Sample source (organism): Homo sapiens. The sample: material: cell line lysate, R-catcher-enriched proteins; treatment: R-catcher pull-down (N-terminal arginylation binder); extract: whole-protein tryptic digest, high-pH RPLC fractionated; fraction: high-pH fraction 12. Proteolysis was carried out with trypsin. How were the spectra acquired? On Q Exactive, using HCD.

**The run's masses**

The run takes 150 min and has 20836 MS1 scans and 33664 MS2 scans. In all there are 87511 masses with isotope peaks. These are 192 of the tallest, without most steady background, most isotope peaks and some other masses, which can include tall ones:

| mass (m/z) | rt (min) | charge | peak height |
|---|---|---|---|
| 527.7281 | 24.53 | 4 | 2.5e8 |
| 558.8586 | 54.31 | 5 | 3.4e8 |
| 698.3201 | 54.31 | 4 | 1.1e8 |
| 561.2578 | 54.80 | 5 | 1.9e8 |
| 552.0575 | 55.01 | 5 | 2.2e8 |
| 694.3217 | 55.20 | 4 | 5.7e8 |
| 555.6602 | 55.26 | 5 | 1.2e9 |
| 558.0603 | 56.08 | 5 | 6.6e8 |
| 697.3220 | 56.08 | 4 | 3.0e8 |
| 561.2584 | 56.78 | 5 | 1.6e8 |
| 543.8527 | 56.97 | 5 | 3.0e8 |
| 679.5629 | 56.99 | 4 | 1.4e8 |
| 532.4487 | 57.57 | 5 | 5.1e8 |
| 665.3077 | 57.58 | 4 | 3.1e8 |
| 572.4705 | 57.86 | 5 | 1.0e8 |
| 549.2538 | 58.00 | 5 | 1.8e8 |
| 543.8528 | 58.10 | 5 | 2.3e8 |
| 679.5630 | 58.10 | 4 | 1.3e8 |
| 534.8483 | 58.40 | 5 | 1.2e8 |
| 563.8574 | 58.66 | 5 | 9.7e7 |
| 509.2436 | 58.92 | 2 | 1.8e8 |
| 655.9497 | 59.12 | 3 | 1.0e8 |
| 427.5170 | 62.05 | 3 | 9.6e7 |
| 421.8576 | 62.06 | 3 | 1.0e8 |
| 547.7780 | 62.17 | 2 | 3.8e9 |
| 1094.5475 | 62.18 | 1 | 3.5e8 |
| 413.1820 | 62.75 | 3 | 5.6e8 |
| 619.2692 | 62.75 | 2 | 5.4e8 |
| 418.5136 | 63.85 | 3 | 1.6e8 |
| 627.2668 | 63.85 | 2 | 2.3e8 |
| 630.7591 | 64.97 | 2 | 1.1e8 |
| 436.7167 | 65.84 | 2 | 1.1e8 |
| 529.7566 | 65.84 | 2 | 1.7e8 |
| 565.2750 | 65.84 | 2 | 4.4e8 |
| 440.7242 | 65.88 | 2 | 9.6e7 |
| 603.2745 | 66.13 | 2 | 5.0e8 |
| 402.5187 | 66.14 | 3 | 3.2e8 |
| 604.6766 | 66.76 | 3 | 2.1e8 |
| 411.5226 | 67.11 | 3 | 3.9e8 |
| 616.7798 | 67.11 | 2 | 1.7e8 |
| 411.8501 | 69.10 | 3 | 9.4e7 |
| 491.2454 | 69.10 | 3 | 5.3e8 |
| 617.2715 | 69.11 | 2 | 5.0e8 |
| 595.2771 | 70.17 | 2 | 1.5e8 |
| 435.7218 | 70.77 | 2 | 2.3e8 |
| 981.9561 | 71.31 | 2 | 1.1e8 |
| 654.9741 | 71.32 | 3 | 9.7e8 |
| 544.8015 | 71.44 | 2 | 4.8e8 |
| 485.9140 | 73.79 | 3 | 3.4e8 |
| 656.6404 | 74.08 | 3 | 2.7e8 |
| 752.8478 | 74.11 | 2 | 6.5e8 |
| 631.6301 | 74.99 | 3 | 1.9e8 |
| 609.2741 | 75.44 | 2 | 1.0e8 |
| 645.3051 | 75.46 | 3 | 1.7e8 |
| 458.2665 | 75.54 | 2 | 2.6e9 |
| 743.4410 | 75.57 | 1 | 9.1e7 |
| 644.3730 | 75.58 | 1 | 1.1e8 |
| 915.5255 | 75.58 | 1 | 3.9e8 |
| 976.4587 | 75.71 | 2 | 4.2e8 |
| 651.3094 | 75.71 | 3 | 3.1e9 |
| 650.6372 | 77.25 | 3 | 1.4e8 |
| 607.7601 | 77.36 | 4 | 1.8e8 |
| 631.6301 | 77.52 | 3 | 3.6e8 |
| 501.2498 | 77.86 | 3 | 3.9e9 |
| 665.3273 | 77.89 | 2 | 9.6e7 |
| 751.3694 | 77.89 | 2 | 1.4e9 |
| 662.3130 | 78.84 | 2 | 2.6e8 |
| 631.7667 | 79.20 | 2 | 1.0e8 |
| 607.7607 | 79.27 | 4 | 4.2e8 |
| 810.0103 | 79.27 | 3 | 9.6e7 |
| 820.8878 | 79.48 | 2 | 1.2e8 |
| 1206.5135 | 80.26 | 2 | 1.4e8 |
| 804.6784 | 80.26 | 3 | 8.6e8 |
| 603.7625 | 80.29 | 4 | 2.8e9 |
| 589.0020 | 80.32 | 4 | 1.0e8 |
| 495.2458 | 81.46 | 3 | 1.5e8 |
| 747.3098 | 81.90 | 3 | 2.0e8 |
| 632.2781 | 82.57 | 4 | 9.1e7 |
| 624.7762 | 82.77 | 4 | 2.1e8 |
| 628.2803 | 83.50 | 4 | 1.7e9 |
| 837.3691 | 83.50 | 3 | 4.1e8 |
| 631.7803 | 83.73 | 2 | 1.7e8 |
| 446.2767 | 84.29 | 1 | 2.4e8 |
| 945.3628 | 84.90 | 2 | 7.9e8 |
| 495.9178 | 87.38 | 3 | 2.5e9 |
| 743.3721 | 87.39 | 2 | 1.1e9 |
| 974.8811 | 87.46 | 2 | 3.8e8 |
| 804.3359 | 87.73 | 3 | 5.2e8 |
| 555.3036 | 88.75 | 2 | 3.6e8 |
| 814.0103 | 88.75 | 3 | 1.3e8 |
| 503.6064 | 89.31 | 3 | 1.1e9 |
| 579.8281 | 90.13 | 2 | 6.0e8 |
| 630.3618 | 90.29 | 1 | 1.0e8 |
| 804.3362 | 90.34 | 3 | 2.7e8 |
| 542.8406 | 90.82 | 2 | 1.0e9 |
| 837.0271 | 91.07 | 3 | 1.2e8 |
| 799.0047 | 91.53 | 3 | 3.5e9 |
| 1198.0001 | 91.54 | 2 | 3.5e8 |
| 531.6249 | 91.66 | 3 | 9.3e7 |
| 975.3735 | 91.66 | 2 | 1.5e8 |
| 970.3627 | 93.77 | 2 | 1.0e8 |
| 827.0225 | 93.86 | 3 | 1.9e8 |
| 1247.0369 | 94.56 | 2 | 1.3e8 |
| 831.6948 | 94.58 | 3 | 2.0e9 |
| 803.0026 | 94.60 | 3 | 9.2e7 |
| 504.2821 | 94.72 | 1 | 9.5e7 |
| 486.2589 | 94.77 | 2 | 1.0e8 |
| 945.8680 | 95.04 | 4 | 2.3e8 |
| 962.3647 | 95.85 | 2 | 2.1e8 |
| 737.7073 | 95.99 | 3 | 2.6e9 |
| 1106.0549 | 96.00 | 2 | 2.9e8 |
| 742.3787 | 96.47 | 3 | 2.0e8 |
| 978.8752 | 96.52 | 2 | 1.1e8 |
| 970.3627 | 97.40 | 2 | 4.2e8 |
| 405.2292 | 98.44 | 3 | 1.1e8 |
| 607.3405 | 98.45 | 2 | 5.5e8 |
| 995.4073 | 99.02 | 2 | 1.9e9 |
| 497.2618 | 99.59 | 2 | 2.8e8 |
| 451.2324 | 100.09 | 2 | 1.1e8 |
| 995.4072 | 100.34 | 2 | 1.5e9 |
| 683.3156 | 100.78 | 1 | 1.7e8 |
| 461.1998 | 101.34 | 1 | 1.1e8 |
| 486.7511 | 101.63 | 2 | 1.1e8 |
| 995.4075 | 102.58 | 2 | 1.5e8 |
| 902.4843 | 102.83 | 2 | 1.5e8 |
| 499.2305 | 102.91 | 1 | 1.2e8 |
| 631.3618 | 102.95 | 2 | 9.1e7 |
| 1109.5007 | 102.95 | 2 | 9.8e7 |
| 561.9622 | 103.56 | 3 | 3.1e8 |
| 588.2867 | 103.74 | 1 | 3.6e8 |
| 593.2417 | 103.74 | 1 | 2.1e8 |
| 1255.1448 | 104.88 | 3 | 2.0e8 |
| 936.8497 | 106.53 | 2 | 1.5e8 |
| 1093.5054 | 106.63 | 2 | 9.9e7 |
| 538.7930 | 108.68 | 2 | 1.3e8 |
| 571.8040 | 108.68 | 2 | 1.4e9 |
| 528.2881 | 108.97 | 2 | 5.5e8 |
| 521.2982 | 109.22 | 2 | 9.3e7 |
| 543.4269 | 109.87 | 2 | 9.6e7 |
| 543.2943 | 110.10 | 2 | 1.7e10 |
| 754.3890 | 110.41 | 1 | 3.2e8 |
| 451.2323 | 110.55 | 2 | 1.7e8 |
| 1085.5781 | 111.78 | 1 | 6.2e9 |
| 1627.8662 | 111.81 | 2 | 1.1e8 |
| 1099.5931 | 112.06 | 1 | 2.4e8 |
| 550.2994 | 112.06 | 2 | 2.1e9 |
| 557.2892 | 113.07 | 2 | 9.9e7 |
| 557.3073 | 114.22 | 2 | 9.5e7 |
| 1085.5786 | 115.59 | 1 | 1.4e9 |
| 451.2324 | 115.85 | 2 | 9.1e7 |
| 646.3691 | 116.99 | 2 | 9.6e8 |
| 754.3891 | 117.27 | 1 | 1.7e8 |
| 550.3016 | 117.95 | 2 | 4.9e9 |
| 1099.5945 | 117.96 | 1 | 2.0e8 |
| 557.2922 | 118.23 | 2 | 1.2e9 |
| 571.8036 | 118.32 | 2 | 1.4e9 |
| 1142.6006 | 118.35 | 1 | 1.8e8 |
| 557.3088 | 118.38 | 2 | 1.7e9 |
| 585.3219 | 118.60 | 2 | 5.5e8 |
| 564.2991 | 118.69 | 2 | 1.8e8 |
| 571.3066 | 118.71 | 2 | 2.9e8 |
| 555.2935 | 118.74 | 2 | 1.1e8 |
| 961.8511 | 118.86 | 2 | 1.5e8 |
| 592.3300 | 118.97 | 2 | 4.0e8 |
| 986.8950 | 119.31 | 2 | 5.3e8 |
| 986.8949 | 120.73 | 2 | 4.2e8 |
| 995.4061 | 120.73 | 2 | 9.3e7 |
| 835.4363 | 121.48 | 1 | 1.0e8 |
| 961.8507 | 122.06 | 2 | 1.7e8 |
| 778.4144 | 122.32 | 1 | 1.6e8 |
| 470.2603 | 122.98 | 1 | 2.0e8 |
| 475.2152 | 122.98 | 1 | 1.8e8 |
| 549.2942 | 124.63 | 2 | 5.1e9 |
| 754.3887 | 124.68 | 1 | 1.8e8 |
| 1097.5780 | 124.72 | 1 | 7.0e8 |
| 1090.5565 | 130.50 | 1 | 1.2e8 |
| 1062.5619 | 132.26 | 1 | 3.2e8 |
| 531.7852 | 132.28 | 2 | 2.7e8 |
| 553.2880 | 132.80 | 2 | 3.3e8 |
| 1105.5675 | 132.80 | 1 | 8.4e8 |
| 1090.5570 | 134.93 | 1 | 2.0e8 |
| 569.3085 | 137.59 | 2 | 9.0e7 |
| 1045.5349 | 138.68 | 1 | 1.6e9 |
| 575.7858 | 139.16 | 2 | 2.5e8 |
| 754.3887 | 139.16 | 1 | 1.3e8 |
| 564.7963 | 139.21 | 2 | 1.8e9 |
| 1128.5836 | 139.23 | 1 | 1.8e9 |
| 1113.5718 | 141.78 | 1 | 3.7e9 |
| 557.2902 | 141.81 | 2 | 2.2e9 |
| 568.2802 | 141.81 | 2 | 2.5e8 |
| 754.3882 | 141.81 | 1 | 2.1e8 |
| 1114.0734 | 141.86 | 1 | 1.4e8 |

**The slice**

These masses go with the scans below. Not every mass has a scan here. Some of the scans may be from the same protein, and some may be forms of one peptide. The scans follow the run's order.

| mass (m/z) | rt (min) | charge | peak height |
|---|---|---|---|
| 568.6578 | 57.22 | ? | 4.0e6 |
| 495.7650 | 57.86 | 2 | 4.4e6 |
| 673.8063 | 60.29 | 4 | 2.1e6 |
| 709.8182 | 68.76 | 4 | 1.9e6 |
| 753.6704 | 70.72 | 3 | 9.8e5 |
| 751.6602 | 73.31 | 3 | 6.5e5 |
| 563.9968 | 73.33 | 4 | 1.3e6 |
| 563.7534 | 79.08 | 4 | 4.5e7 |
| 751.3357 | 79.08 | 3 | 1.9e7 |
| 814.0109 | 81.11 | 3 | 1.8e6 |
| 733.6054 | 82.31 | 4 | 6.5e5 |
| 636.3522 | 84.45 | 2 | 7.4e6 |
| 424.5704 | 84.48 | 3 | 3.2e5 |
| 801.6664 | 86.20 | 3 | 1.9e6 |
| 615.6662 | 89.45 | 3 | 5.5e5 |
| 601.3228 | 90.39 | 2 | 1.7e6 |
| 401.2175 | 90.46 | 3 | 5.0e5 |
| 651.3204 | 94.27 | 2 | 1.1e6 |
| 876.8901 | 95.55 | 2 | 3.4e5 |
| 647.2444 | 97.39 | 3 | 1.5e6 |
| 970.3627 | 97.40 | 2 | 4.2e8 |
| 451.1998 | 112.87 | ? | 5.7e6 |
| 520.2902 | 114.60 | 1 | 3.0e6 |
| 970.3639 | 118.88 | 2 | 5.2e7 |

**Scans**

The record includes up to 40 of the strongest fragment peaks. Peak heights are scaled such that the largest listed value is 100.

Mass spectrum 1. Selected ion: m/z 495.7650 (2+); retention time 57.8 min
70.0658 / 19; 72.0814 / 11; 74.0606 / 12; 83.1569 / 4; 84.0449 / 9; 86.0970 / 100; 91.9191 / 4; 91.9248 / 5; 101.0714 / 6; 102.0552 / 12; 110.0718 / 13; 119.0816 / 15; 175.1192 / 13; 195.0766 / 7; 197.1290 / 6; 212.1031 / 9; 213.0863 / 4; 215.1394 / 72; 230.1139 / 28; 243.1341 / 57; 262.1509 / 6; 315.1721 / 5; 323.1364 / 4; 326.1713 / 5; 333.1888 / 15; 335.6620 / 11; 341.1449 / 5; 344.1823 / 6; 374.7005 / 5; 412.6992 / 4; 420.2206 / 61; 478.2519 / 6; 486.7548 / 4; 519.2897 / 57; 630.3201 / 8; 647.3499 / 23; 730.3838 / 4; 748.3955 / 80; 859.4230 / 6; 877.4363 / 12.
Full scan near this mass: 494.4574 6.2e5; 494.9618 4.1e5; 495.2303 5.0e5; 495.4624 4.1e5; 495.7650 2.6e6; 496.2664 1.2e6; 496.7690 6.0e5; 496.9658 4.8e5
Fragment ions: {"imm. V": 72.0814, "imm. T": 74.0606, "imm. E-H2O": 84.0449, "imm. L/I": 86.0970, "imm. Q": 101.0714, "imm. E": 102.0552, "y1": 175.1192, "internal-TQ-H2O": 212.1031, "a2": 215.1394, "internal-TQ": 230.1139, "b2": 243.1341, "y2": 262.1509, "b3-H2O": 326.1713, "y3": 333.1888, "b3": 344.1823, "y7^2": 374.7005, "y4": 420.2206, "p-H2O^2": 486.7548, "y5": 519.2897, "y6-NH3": 630.3201, "y6": 647.3499, "y7-H2O": 730.3838, "y7": 748.3955, "y8-H2O": 859.4230, "y8": 877.4363}
Best match: LETQVSASR
Confidence in the match: 99%

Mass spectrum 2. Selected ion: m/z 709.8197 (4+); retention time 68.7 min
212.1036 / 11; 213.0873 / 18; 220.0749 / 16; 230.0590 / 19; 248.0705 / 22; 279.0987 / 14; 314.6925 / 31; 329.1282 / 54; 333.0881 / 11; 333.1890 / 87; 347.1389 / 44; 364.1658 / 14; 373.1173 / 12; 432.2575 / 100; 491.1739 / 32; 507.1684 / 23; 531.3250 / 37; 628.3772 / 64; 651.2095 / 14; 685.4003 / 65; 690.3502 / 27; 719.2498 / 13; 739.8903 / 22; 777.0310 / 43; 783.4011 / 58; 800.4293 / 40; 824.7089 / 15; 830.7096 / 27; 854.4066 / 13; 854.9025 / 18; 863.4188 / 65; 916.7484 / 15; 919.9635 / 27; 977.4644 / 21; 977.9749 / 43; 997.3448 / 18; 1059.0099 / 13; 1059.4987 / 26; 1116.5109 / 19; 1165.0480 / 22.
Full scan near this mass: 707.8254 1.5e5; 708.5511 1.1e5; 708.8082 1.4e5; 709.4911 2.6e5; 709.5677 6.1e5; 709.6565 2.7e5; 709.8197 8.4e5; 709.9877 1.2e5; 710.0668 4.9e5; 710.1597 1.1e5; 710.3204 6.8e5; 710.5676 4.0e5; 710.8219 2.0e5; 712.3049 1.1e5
Fragment ions: {"internal-PD": 213.0873, "a2": 220.0749, "b2-H2O": 230.0590, "b2": 248.0705, "internal-DY": 279.0987, "b3-H2O": 329.1282, "b3": 347.1389, "internal-C(+57.02)PD": 373.1173, "b4": 507.1684, "y12^2": 690.3502, "b6": 719.2498, "y13^2": 739.8903, "y20^3": 777.0310, "y14^2": 783.4011, "y15-H2O^2": 854.4066, "y15-NH3^2": 854.9025, "y15^2": 863.4188, "y16^2": 919.9635, "y17^2": 977.4644, "y17^2 M+1": 977.9749, "b8": 997.3448, "y18^2": 1059.0099, "y19^2": 1116.5109, "y20^2": 1165.0480}
Best match: C(+57.02)SVC(+57.02)PDYDLC(+57.02)SVC(+57.02)EGKGLHRGHTK selected as M+1
Confidence in the match: 90%

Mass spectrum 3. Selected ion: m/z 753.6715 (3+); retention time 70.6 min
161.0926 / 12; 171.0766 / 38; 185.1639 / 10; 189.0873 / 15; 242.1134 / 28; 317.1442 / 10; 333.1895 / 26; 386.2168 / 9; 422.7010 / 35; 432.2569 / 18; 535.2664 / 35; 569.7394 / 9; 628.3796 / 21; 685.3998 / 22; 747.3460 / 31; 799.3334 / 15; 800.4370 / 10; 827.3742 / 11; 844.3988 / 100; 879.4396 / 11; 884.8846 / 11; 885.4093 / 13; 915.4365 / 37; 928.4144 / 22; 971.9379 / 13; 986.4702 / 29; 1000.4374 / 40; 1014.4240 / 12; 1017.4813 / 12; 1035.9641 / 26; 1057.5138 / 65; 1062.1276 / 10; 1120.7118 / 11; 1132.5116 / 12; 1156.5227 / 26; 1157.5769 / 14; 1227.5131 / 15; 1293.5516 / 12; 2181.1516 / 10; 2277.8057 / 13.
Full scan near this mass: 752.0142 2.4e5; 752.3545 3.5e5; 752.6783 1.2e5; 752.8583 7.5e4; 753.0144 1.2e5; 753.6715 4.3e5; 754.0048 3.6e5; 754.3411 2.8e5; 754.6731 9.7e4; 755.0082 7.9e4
Fragment ions: {"a2": 161.0926, "b2-H2O": 171.0766, "b2": 189.0873, "b3-H2O": 242.1134, "b4": 317.1442, "y7^2": 422.7010, "y4": 535.2664, "y6": 747.3460, "y7-NH3": 827.3742, "y7": 844.3988, "y17^2": 884.8846, "y8": 915.4365, "y18^2": 928.4144, "y19^2": 971.9379, "y9": 986.4702, "y20^2": 1000.4374, "y21^2": 1035.9641, "y10": 1057.5138}
Best match: STAGSSGSDESHVAAAPPDIC(+57.02)SR
Confidence in the match: 99%

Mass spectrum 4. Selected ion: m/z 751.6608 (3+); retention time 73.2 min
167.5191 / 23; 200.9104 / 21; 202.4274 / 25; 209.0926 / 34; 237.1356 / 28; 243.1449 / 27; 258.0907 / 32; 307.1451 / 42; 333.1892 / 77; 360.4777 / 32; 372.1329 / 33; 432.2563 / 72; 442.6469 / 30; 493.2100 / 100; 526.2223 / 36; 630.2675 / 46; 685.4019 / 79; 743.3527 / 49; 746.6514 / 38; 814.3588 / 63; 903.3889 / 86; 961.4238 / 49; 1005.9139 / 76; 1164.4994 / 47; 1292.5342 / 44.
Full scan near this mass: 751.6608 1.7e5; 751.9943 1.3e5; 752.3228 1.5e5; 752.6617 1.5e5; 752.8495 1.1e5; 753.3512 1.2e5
Fragment ions: {"b2": 243.1449, "internal-PC(+57.02)": 258.0907, "y2": 307.1451, "internal-NPC(+57.02)": 372.1329, "y4": 493.2100, "y5": 630.2675, "y6": 743.3527, "b7": 814.3588, "y7": 903.3889, "b8": 961.4238, "y16^2": 1005.9139, "y9": 1164.4994, "y10": 1292.5342}
Best match: KNPC(+57.02)NAEFQNFC(+57.02)IHGEC(+57.02)K
Confidence in the match: 99%

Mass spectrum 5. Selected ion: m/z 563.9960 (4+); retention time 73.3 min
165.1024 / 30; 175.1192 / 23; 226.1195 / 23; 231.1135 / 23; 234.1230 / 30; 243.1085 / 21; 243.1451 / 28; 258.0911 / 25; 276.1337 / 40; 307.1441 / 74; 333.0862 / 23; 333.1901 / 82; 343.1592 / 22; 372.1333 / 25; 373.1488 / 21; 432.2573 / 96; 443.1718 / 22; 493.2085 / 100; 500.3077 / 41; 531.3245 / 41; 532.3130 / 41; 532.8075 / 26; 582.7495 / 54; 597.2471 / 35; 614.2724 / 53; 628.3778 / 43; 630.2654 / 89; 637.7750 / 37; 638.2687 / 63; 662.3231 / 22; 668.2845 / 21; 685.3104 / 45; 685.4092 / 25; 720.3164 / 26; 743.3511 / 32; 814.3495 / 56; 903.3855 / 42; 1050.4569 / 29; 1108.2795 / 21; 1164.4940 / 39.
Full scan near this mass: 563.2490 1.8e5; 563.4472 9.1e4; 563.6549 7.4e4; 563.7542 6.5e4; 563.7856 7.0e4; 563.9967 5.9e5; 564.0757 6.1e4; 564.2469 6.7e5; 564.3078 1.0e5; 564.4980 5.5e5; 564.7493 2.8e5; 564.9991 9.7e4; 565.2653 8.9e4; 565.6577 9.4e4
The same neutral mass as scan 4, in a different charge state and at about the same time. Recurring here: scan 4's b2, b7, y2, y4, y5, y6, y7 and y9.
Fragment ions: {"b2-NH3": 226.1195, "internal-QN": 243.1085, "b2": 243.1451, "internal-PC(+57.02)": 258.0911, "internal-FQ": 276.1337, "y2": 307.1441, "b6^2": 343.1592, "internal-NPC(+57.02)": 372.1333, "internal-PC(+57.02)NA": 443.1718, "y4": 493.2085, "y9^2": 582.7495, "b5-NH3": 597.2471, "b5": 614.2724, "y5": 630.2654, "y10-H2O^2": 637.7750, "y10-NH3^2": 638.2687, "b6-NH3": 668.2845, "b6": 685.3104, "y11^2": 720.3164, "y6": 743.3511, "b7": 814.3495, "y7": 903.3855, "y8": 1050.4569, "y9": 1164.4940}
Best match: KNPC(+57.02)NAEFQNFC(+57.02)IHGEC(+57.02)K
Confidence in the match: 99%

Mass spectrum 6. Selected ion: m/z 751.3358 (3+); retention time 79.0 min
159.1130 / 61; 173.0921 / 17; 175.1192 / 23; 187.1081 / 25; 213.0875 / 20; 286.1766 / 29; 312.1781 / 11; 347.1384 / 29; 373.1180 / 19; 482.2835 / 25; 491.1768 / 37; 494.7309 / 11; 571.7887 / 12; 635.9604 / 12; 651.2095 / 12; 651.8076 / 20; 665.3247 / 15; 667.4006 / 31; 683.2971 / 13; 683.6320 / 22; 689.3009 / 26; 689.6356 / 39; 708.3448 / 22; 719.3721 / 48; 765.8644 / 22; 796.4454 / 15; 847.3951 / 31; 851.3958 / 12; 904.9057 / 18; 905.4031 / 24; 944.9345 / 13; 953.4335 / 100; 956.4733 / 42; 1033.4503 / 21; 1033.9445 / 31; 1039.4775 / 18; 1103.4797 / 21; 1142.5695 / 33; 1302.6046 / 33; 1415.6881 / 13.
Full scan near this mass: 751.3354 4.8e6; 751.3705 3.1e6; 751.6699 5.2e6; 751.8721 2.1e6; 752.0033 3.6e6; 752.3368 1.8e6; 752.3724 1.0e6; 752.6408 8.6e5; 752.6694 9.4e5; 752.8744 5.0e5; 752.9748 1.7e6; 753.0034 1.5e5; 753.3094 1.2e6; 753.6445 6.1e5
Fragment ions: {"a2": 159.1130, "y1": 175.1192, "b2": 187.1081, "internal-PD": 213.0875, "y2": 312.1781, "b3": 347.1384, "internal-C(+57.02)PD": 373.1180, "y4": 482.2835, "internal-PDYD": 491.1768, "y10^2": 571.7887, "y16^3": 635.9604, "y11^2": 651.8076, "y6": 667.4006, "y17^3": 689.3009, "y17^3 M+1": 689.6356, "y12^2": 708.3448, "y13^2": 765.8644, "y7": 796.4454, "y14^2": 847.3951, "y15^2": 904.9057, "y15^2 M+1": 905.4031, "y16^2": 953.4335, "y8": 956.4733, "y17^2": 1033.4503, "y17^2 M+1": 1033.9445, "y10": 1142.5695, "y11": 1302.6046, "y12": 1415.6881}
Best match: SVC(+57.02)PDYDLC(+57.02)SVC(+57.02)EGKGLHR
Confidence in the match: 99%

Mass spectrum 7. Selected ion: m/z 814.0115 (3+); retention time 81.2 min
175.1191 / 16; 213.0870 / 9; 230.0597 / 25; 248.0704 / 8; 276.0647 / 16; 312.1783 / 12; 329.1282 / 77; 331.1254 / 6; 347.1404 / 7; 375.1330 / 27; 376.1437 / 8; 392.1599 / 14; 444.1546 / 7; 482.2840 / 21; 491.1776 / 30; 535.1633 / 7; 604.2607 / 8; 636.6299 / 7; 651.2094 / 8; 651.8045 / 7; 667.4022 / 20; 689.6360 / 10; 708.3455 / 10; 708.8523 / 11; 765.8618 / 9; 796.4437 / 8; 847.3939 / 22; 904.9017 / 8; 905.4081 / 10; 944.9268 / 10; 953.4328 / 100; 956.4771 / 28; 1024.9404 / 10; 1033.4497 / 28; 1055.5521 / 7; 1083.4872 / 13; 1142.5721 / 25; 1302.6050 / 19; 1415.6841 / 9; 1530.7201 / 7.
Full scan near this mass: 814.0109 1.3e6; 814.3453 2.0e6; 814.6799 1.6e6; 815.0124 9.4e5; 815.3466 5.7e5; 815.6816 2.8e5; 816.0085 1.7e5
Against scan 6, this peptide measures about 188.03 Da heavier. The peaks in common include that scan's y11^2, y12, y12^2, y13^2, y14^2, y15^2, y16^2 and y17^2. Moved by the same mass: scan 6's b2 to 375.1330 (b3 here), b3 to 535.1633 (b4 here).
Fragment ions: {"y1": 175.1191, "internal-PD": 213.0870, "a2": 248.0704, "b2": 276.0647, "y2": 312.1783, "a3": 347.1404, "b3": 375.1330, "y4": 482.2840, "internal-PDYD": 491.1776, "b4": 535.1633, "internal-PDYDL": 604.2607, "y11^2": 651.8045, "y6": 667.4022, "y12^2": 708.3455, "y12^2 M+1": 708.8523, "y13^2": 765.8618, "y7": 796.4437, "y14^2": 847.3939, "y15^2": 904.9017, "y15^2 M+1": 905.4081, "y16-NH3^2": 944.9268, "y16^2": 953.4328, "y8": 956.4771, "y17-NH3^2": 1024.9404, "y17^2": 1033.4497, "y9": 1055.5521, "y10": 1142.5721, "y11": 1302.6050, "y12": 1415.6841, "y13": 1530.7201}
Best match: (+27.99)-C(+57.02)SVC(+57.02)PDYDLC(+57.02)SVC(+57.02)EGKGLHR
Confidence in the match: 70%
Not ruled out: C(+57.02)S(+27.99)VC(+57.02)PDYDLC(+57.02)SVC(+57.02)EGKGLHR (15%); something unlisted (15%)

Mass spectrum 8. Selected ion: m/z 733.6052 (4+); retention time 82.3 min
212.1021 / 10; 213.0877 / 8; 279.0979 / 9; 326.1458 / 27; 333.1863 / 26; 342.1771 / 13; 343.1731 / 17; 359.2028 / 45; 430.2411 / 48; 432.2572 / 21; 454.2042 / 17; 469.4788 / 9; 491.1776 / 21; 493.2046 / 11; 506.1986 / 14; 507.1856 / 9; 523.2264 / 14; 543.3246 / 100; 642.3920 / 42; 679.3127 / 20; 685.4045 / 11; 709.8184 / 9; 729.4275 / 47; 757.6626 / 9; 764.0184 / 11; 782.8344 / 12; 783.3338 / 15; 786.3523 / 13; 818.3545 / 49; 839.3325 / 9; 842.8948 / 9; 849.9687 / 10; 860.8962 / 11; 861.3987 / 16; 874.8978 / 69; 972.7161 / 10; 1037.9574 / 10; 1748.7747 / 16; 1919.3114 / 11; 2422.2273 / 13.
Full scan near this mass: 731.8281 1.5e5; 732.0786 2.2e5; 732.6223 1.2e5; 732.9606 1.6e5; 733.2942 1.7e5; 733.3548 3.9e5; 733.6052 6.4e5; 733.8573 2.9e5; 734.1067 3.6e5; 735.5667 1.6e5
Fragment ions: {"internal-PGG": 212.1021, "internal-PGGN": 326.1458, "y3-NH3": 342.1771, "y3": 359.2028, "y4": 430.2411, "internal-PGGNQ": 454.2042, "y5": 543.3246, "y6": 642.3920, "y7": 729.4275, "b14^2": 782.8344, "b14^2 M+1": 783.3338, "b15^2": 818.3545, "b8-NH3": 861.3987, "b16^2": 874.8978, "b16": 1748.7747}
Best match: KETGFVESAESDHM(+15.99)AIPGGNQSVLAPSR selected as M+1
Confidence in the match: 80%
Not ruled out: something unlisted (20%)

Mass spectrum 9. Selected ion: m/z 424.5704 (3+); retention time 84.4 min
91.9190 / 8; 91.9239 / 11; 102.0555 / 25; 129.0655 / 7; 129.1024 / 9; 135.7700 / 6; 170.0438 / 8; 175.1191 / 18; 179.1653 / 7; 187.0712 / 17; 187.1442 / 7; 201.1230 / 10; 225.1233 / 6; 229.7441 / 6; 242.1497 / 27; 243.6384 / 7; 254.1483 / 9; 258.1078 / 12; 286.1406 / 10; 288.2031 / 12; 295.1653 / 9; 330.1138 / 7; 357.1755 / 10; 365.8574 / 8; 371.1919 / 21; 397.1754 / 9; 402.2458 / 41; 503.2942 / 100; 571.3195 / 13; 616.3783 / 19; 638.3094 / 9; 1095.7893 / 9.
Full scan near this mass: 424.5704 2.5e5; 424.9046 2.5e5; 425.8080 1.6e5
Fragment ions: {"imm. E": 102.0555, "y1": 175.1191, "internal-GE": 187.0712, "b2-NH3": 225.1233, "b2": 242.1497, "y4-NH3^2": 243.6384, "internal-QE": 258.1078, "internal-EVG": 286.1406, "y2": 288.2031, "internal-QEV": 357.1755, "b3": 371.1919, "y3": 402.2458, "y4": 503.2942, "y5": 616.3783, "b6-H2O": 638.3094}
Best match: IQEVGEITNLR
Confidence in the match: 99%

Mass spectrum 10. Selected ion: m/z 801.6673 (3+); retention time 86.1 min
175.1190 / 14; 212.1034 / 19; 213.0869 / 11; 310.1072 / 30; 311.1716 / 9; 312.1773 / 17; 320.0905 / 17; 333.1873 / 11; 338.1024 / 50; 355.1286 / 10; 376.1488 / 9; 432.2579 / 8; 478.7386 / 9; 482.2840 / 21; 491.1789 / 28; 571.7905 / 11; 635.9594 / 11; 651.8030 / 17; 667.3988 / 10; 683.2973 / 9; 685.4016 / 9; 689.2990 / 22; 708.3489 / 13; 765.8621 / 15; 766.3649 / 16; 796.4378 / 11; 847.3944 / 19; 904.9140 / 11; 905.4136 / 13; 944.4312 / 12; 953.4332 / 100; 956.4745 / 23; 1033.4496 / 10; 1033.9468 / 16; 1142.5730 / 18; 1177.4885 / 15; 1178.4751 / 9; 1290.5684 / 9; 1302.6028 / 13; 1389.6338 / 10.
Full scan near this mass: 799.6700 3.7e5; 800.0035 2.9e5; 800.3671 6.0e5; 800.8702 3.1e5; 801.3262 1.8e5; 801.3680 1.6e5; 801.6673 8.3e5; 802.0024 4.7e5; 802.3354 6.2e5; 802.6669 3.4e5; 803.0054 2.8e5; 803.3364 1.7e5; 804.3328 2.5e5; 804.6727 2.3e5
Relative to scan 6, the neutral mass is about 150.99 Da heavier. The peaks in common include that scan's y11^2, y12^2, y13^2, y14^2, y15^2, y16^2, y17^2 and y17^3. Moved by the same mass: that scan's b2 to 338.1024 (b3 here).
Fragment ions: {"y1": 175.1190, "internal-PD": 213.0869, "a3": 310.1072, "y2": 312.1773, "b3-H2O": 320.0905, "b3": 338.1024, "internal-PDY": 376.1488, "y8^2": 478.7386, "y4": 482.2840, "internal-PDYD": 491.1789, "y10^2": 571.7905, "y11^2": 651.8030, "y6": 667.3988, "y17^3": 689.2990, "y12^2": 708.3489, "y13^2": 765.8621, "y13^2 M+1": 766.3649, "y7": 796.4378, "y14^2": 847.3944, "y15^2": 904.9140, "y15^2 M+1": 905.4136, "y16-H2O^2": 944.4312, "y16^2": 953.4332, "y8": 956.4745, "y17^2": 1033.4496, "y17^2 M+1": 1033.9468, "y10": 1142.5730, "y11": 1302.6028}
Best match: C(+47.98)SVC(+57.02)PDYDLC(+57.02)SVC(+57.02)EGKGLHR
Confidence in the match: 85%
Not ruled out: something unlisted (15%)

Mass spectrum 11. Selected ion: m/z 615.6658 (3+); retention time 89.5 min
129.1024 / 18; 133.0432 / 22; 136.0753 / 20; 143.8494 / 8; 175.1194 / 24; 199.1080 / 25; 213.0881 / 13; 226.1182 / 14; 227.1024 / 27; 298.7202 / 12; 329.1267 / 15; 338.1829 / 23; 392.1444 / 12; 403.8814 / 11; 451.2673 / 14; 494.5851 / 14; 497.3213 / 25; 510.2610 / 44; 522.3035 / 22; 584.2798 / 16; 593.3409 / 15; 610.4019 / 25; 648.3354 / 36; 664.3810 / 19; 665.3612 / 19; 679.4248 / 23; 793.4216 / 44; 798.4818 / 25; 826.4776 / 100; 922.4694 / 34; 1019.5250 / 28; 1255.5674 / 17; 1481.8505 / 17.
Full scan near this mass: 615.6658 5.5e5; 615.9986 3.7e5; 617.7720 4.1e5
Fragment ions: {"imm. Y": 136.0753, "y1": 175.1194, "internal-EP-CO": 199.1080, "internal-EP": 227.1024, "y2": 338.1829, "y3": 451.2673, "b4": 497.3213, "y9^2": 510.2610, "y4": 522.3035, "y5": 593.3409, "b5": 610.4019, "y6": 664.3810, "b6-H2O": 679.4248, "y7": 793.4216, "a7": 798.4818, "b7": 826.4776, "y8": 922.4694, "y9": 1019.5250}
Best match: RQVLLSEPEEAAALYR
Confidence in the match: 99%

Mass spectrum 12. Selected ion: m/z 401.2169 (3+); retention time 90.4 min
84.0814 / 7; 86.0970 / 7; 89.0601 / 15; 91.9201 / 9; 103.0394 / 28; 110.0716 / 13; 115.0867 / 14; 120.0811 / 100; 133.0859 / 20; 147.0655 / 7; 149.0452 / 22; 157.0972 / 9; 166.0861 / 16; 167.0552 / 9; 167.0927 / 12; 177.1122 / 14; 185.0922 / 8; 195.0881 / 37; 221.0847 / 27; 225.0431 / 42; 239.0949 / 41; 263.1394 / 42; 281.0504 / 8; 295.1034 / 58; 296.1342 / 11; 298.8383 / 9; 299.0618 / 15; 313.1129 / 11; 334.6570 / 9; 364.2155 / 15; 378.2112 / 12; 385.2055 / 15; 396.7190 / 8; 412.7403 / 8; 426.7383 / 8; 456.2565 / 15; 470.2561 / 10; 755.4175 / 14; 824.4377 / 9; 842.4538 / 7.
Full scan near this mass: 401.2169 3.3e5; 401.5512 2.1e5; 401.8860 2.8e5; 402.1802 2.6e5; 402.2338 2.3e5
Fragment ions: {"imm. K-NH3": 84.0814, "imm. L/I": 86.0970, "imm. H": 110.0716, "imm. F": 120.0811, "y1": 166.0861, "a2": 167.0927, "b2": 195.0881, "y2": 263.1394, "b3": 296.1342, "b7^2": 378.2112, "b8^2": 426.7383, "b9^2": 470.2561, "b7": 755.4175}
Best match: GHTKLAFPSPF
Confidence in the match: 99%

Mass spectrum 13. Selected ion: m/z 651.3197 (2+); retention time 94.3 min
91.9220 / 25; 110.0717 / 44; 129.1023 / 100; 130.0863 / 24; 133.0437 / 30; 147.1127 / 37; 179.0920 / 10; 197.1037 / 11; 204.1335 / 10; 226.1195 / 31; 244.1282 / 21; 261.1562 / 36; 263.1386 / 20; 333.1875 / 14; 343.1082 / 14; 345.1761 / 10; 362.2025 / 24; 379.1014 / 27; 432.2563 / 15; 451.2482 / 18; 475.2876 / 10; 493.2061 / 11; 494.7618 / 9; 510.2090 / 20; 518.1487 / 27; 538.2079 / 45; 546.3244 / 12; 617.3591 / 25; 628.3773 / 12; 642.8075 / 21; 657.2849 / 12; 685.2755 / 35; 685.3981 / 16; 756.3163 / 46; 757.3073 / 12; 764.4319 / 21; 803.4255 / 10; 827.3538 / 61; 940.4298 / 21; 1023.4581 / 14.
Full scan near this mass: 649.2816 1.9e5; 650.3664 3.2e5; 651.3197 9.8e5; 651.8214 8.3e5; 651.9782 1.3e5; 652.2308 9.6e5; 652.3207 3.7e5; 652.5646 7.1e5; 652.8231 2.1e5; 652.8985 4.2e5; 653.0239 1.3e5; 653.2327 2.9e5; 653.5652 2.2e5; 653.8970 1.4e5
Fragment ions: {"imm. H": 110.0717, "y1-H2O": 129.1023, "y1-NH3": 130.0863, "y1": 147.1127, "y2-NH3": 244.1282, "y2": 261.1562, "y3-NH3": 345.1761, "y3": 362.2025, "y8^2": 451.2482, "y4": 475.2876, "y9^2": 494.7618, "a5": 510.2090, "b5": 538.2079, "y5": 546.3244, "y6": 617.3591, "p-NH3^2": 642.8075, "a6": 657.2849, "b6": 685.2755, "b7": 756.3163, "y7": 764.4319, "b8": 827.3538, "b9": 940.4298, "b10-H2O": 1023.4581}
Best match: C(+39.99)GLSHFAALTNK
Confidence in the match: 70%
Not ruled out: something unlisted (30%)

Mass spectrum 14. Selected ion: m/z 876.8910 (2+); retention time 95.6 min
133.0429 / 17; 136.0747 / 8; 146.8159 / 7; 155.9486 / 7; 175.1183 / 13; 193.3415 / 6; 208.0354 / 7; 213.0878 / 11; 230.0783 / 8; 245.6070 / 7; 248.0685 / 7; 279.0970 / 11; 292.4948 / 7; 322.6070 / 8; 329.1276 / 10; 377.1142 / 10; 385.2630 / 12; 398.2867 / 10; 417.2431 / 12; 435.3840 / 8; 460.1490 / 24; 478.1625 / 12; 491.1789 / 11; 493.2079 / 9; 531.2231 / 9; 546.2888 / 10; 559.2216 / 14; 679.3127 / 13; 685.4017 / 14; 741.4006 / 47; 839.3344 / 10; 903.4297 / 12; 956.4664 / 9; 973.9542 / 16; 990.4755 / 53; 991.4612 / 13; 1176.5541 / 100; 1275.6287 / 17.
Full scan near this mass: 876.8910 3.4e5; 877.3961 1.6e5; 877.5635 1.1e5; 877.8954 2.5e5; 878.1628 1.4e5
Fragment ions: {"y1": 175.1183, "b2": 230.0783, "b3": 377.1142, "y3": 417.2431, "b4-H2O": 460.1490, "b4": 478.1625, "y4": 546.2888, "b5-H2O": 559.2216, "y7": 903.4297, "y8": 990.4755, "y9": 1176.5541, "y10": 1275.6287}
Best match: NDM(+15.99)TVWSEEVEIER
Confidence in the match: 99%

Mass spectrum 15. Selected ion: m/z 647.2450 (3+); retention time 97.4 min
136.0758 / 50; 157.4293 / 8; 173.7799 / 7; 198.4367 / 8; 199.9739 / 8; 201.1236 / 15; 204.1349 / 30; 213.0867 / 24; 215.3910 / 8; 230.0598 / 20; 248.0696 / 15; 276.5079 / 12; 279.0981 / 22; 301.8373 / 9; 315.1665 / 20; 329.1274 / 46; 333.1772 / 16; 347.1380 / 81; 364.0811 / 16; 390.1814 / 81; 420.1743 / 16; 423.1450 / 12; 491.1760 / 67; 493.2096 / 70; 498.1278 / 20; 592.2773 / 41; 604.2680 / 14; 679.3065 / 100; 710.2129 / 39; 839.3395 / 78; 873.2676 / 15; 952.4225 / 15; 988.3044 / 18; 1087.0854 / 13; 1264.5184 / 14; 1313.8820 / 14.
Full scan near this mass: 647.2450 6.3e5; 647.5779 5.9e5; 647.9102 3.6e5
Relative to scan 10, this peptide measures about 463.27 Da lighter. Moved by the same mass: that scan's y6 to 204.1349 (y2 here), y7 to 333.1772 (y3 here), y8 to 493.2096 (y4 here), y10 to 679.3065 (y6 here), y11 to 839.3395 (y7 here).
Fragment ions: {"imm. Y": 136.0758, "y2": 204.1349, "internal-PD": 213.0867, "b2-H2O": 230.0598, "b2": 248.0696, "internal-DY": 279.0981, "y3-H2O": 315.1665, "b3-H2O": 329.1274, "y3": 333.1772, "b3": 347.1380, "internal-C(+47.98)PD": 364.0811, "y7^2": 420.1743, "internal-PDYD": 491.1760, "y4": 493.2096, "b4": 498.1278, "y5": 592.2773, "y6": 679.3065, "b6": 710.2129, "y7": 839.3395, "b7": 873.2676, "y8": 952.4225, "b8": 988.3044}
Best match: C(+57.02)SVC(+47.98)PDYDLC(+57.02)SVC(+57.02)EGK
Confidence in the match: 90%

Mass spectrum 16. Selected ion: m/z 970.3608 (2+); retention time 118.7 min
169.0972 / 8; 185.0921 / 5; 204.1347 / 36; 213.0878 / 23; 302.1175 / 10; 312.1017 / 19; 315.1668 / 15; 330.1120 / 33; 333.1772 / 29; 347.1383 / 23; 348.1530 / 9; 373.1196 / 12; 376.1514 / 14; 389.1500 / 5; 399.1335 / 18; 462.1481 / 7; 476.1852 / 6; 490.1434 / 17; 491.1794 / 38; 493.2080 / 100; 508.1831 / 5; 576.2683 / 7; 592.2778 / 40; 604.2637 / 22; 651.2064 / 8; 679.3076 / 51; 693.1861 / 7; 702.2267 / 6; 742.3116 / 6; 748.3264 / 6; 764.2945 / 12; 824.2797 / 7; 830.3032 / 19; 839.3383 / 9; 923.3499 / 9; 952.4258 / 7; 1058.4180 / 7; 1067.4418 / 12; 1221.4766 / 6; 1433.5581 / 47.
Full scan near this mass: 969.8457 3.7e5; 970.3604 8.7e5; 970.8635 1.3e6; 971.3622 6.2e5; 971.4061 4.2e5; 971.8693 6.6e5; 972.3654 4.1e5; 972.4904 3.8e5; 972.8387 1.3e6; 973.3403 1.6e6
Same neutral mass as scan 15, at another charge, but 21 min later. A modification may sit on another residue here, which would move the fragments between the two sites. The peaks in common include that scan's b3, y2, y3, y4, y5 and y6.
Fragment ions: {"internal-PD-CO": 185.0921, "y2": 204.1347, "internal-PD": 213.0878, "y3-H2O": 315.1668, "y3": 333.1772, "b3": 347.1383, "internal-C(+57.02)PD": 373.1196, "internal-PDY": 376.1514, "internal-VC(+57.02)E": 389.1500, "y4-NH3": 476.1852, "internal-PDYD": 491.1794, "y4": 493.2080, "y5": 592.2778, "internal-PDYDL": 604.2637, "y6": 679.3076, "y7": 830.3032, "y9": 1058.4180, "y10": 1221.4766, "y12": 1433.5581}
Best match: C(+57.02)SVC(+57.02)PDYDLC(+47.98)SVC(+57.02)EGK
Confidence in the match: 90%

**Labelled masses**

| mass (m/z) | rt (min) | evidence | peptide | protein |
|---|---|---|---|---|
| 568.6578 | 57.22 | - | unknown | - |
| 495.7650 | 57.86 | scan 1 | LETQVSASR | LAMB3 |
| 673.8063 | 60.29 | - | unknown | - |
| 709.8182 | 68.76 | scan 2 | C(+57.02)SVC(+57.02)PDYDLC(+57.02)SVC(+57.02)EGKGLHRGHTK selected as M+1 | SQSTM1 |
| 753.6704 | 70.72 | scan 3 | STAGSSGSDESHVAAAPPDIC(+57.02)SR | MMADHC |
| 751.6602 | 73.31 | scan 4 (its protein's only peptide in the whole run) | KNPC(+57.02)NAEFQNFC(+57.02)IHGEC(+57.02)K | AREG (rests on one peptide) |
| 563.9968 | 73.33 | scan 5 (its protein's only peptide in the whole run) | KNPC(+57.02)NAEFQNFC(+57.02)IHGEC(+57.02)K | AREG (rests on one peptide) |
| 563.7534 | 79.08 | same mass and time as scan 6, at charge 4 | SVC(+57.02)PDYDLC(+57.02)SVC(+57.02)EGKGLHR | SQSTM1 |
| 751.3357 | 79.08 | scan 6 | SVC(+57.02)PDYDLC(+57.02)SVC(+57.02)EGKGLHR | SQSTM1 |
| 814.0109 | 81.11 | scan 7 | (+27.99)-C(+57.02)SVC(+57.02)PDYDLC(+57.02)SVC(+57.02)EGKGLHR (uncertain) | SQSTM1, if the peptide is right |
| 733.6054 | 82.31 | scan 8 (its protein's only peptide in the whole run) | KETGFVESAESDHM(+15.99)AIPGGNQSVLAPSR selected as M+1 (uncertain) | MCM3AP, if the peptide is right (rests on one peptide) |
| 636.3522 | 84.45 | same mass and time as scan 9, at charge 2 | IQEVGEITNLR | LAMB3 |
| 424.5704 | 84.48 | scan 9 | IQEVGEITNLR | LAMB3 |
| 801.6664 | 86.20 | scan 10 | C(+47.98)SVC(+57.02)PDYDLC(+57.02)SVC(+57.02)EGKGLHR | SQSTM1 |
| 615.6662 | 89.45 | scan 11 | RQVLLSEPEEAAALYR | APEH |
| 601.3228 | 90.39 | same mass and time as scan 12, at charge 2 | GHTKLAFPSPF | SQSTM1 |
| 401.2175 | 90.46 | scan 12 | GHTKLAFPSPF | SQSTM1 |
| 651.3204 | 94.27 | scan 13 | C(+39.99)GLSHFAALTNK (uncertain) | RCC1L, if the peptide is right |
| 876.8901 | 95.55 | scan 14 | NDM(+15.99)TVWSEEVEIER | MMADHC |
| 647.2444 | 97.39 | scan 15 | C(+57.02)SVC(+47.98)PDYDLC(+57.02)SVC(+57.02)EGK | SQSTM1 |
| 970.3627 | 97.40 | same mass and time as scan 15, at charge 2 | C(+57.02)SVC(+47.98)PDYDLC(+57.02)SVC(+57.02)EGK | SQSTM1 |
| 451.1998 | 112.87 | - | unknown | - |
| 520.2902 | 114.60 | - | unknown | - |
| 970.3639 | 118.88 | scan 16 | C(+57.02)SVC(+57.02)PDYDLC(+47.98)SVC(+57.02)EGK | SQSTM1 |

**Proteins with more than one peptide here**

- Scans 1 and 9: 2 peptides of Laminin subunit beta-3 (LAMB3, Q13751). These scans cover residues 208-218 and 870-878 of its 1172 residues.
- Scans 2, 6, 10, 12, 15 and 16: 5 peptides of Sequestosome-1 (SQSTM1, Q13501). These scans cover residues 142-172 of its 440 residues. Scan 7 may belong here too.
- Scans 3 and 14: 2 peptides of Cobalamin trafficking protein CblD (MMADHC, Q9H3L0). These scans cover residues 32-54 and 184-197 of its 296 residues.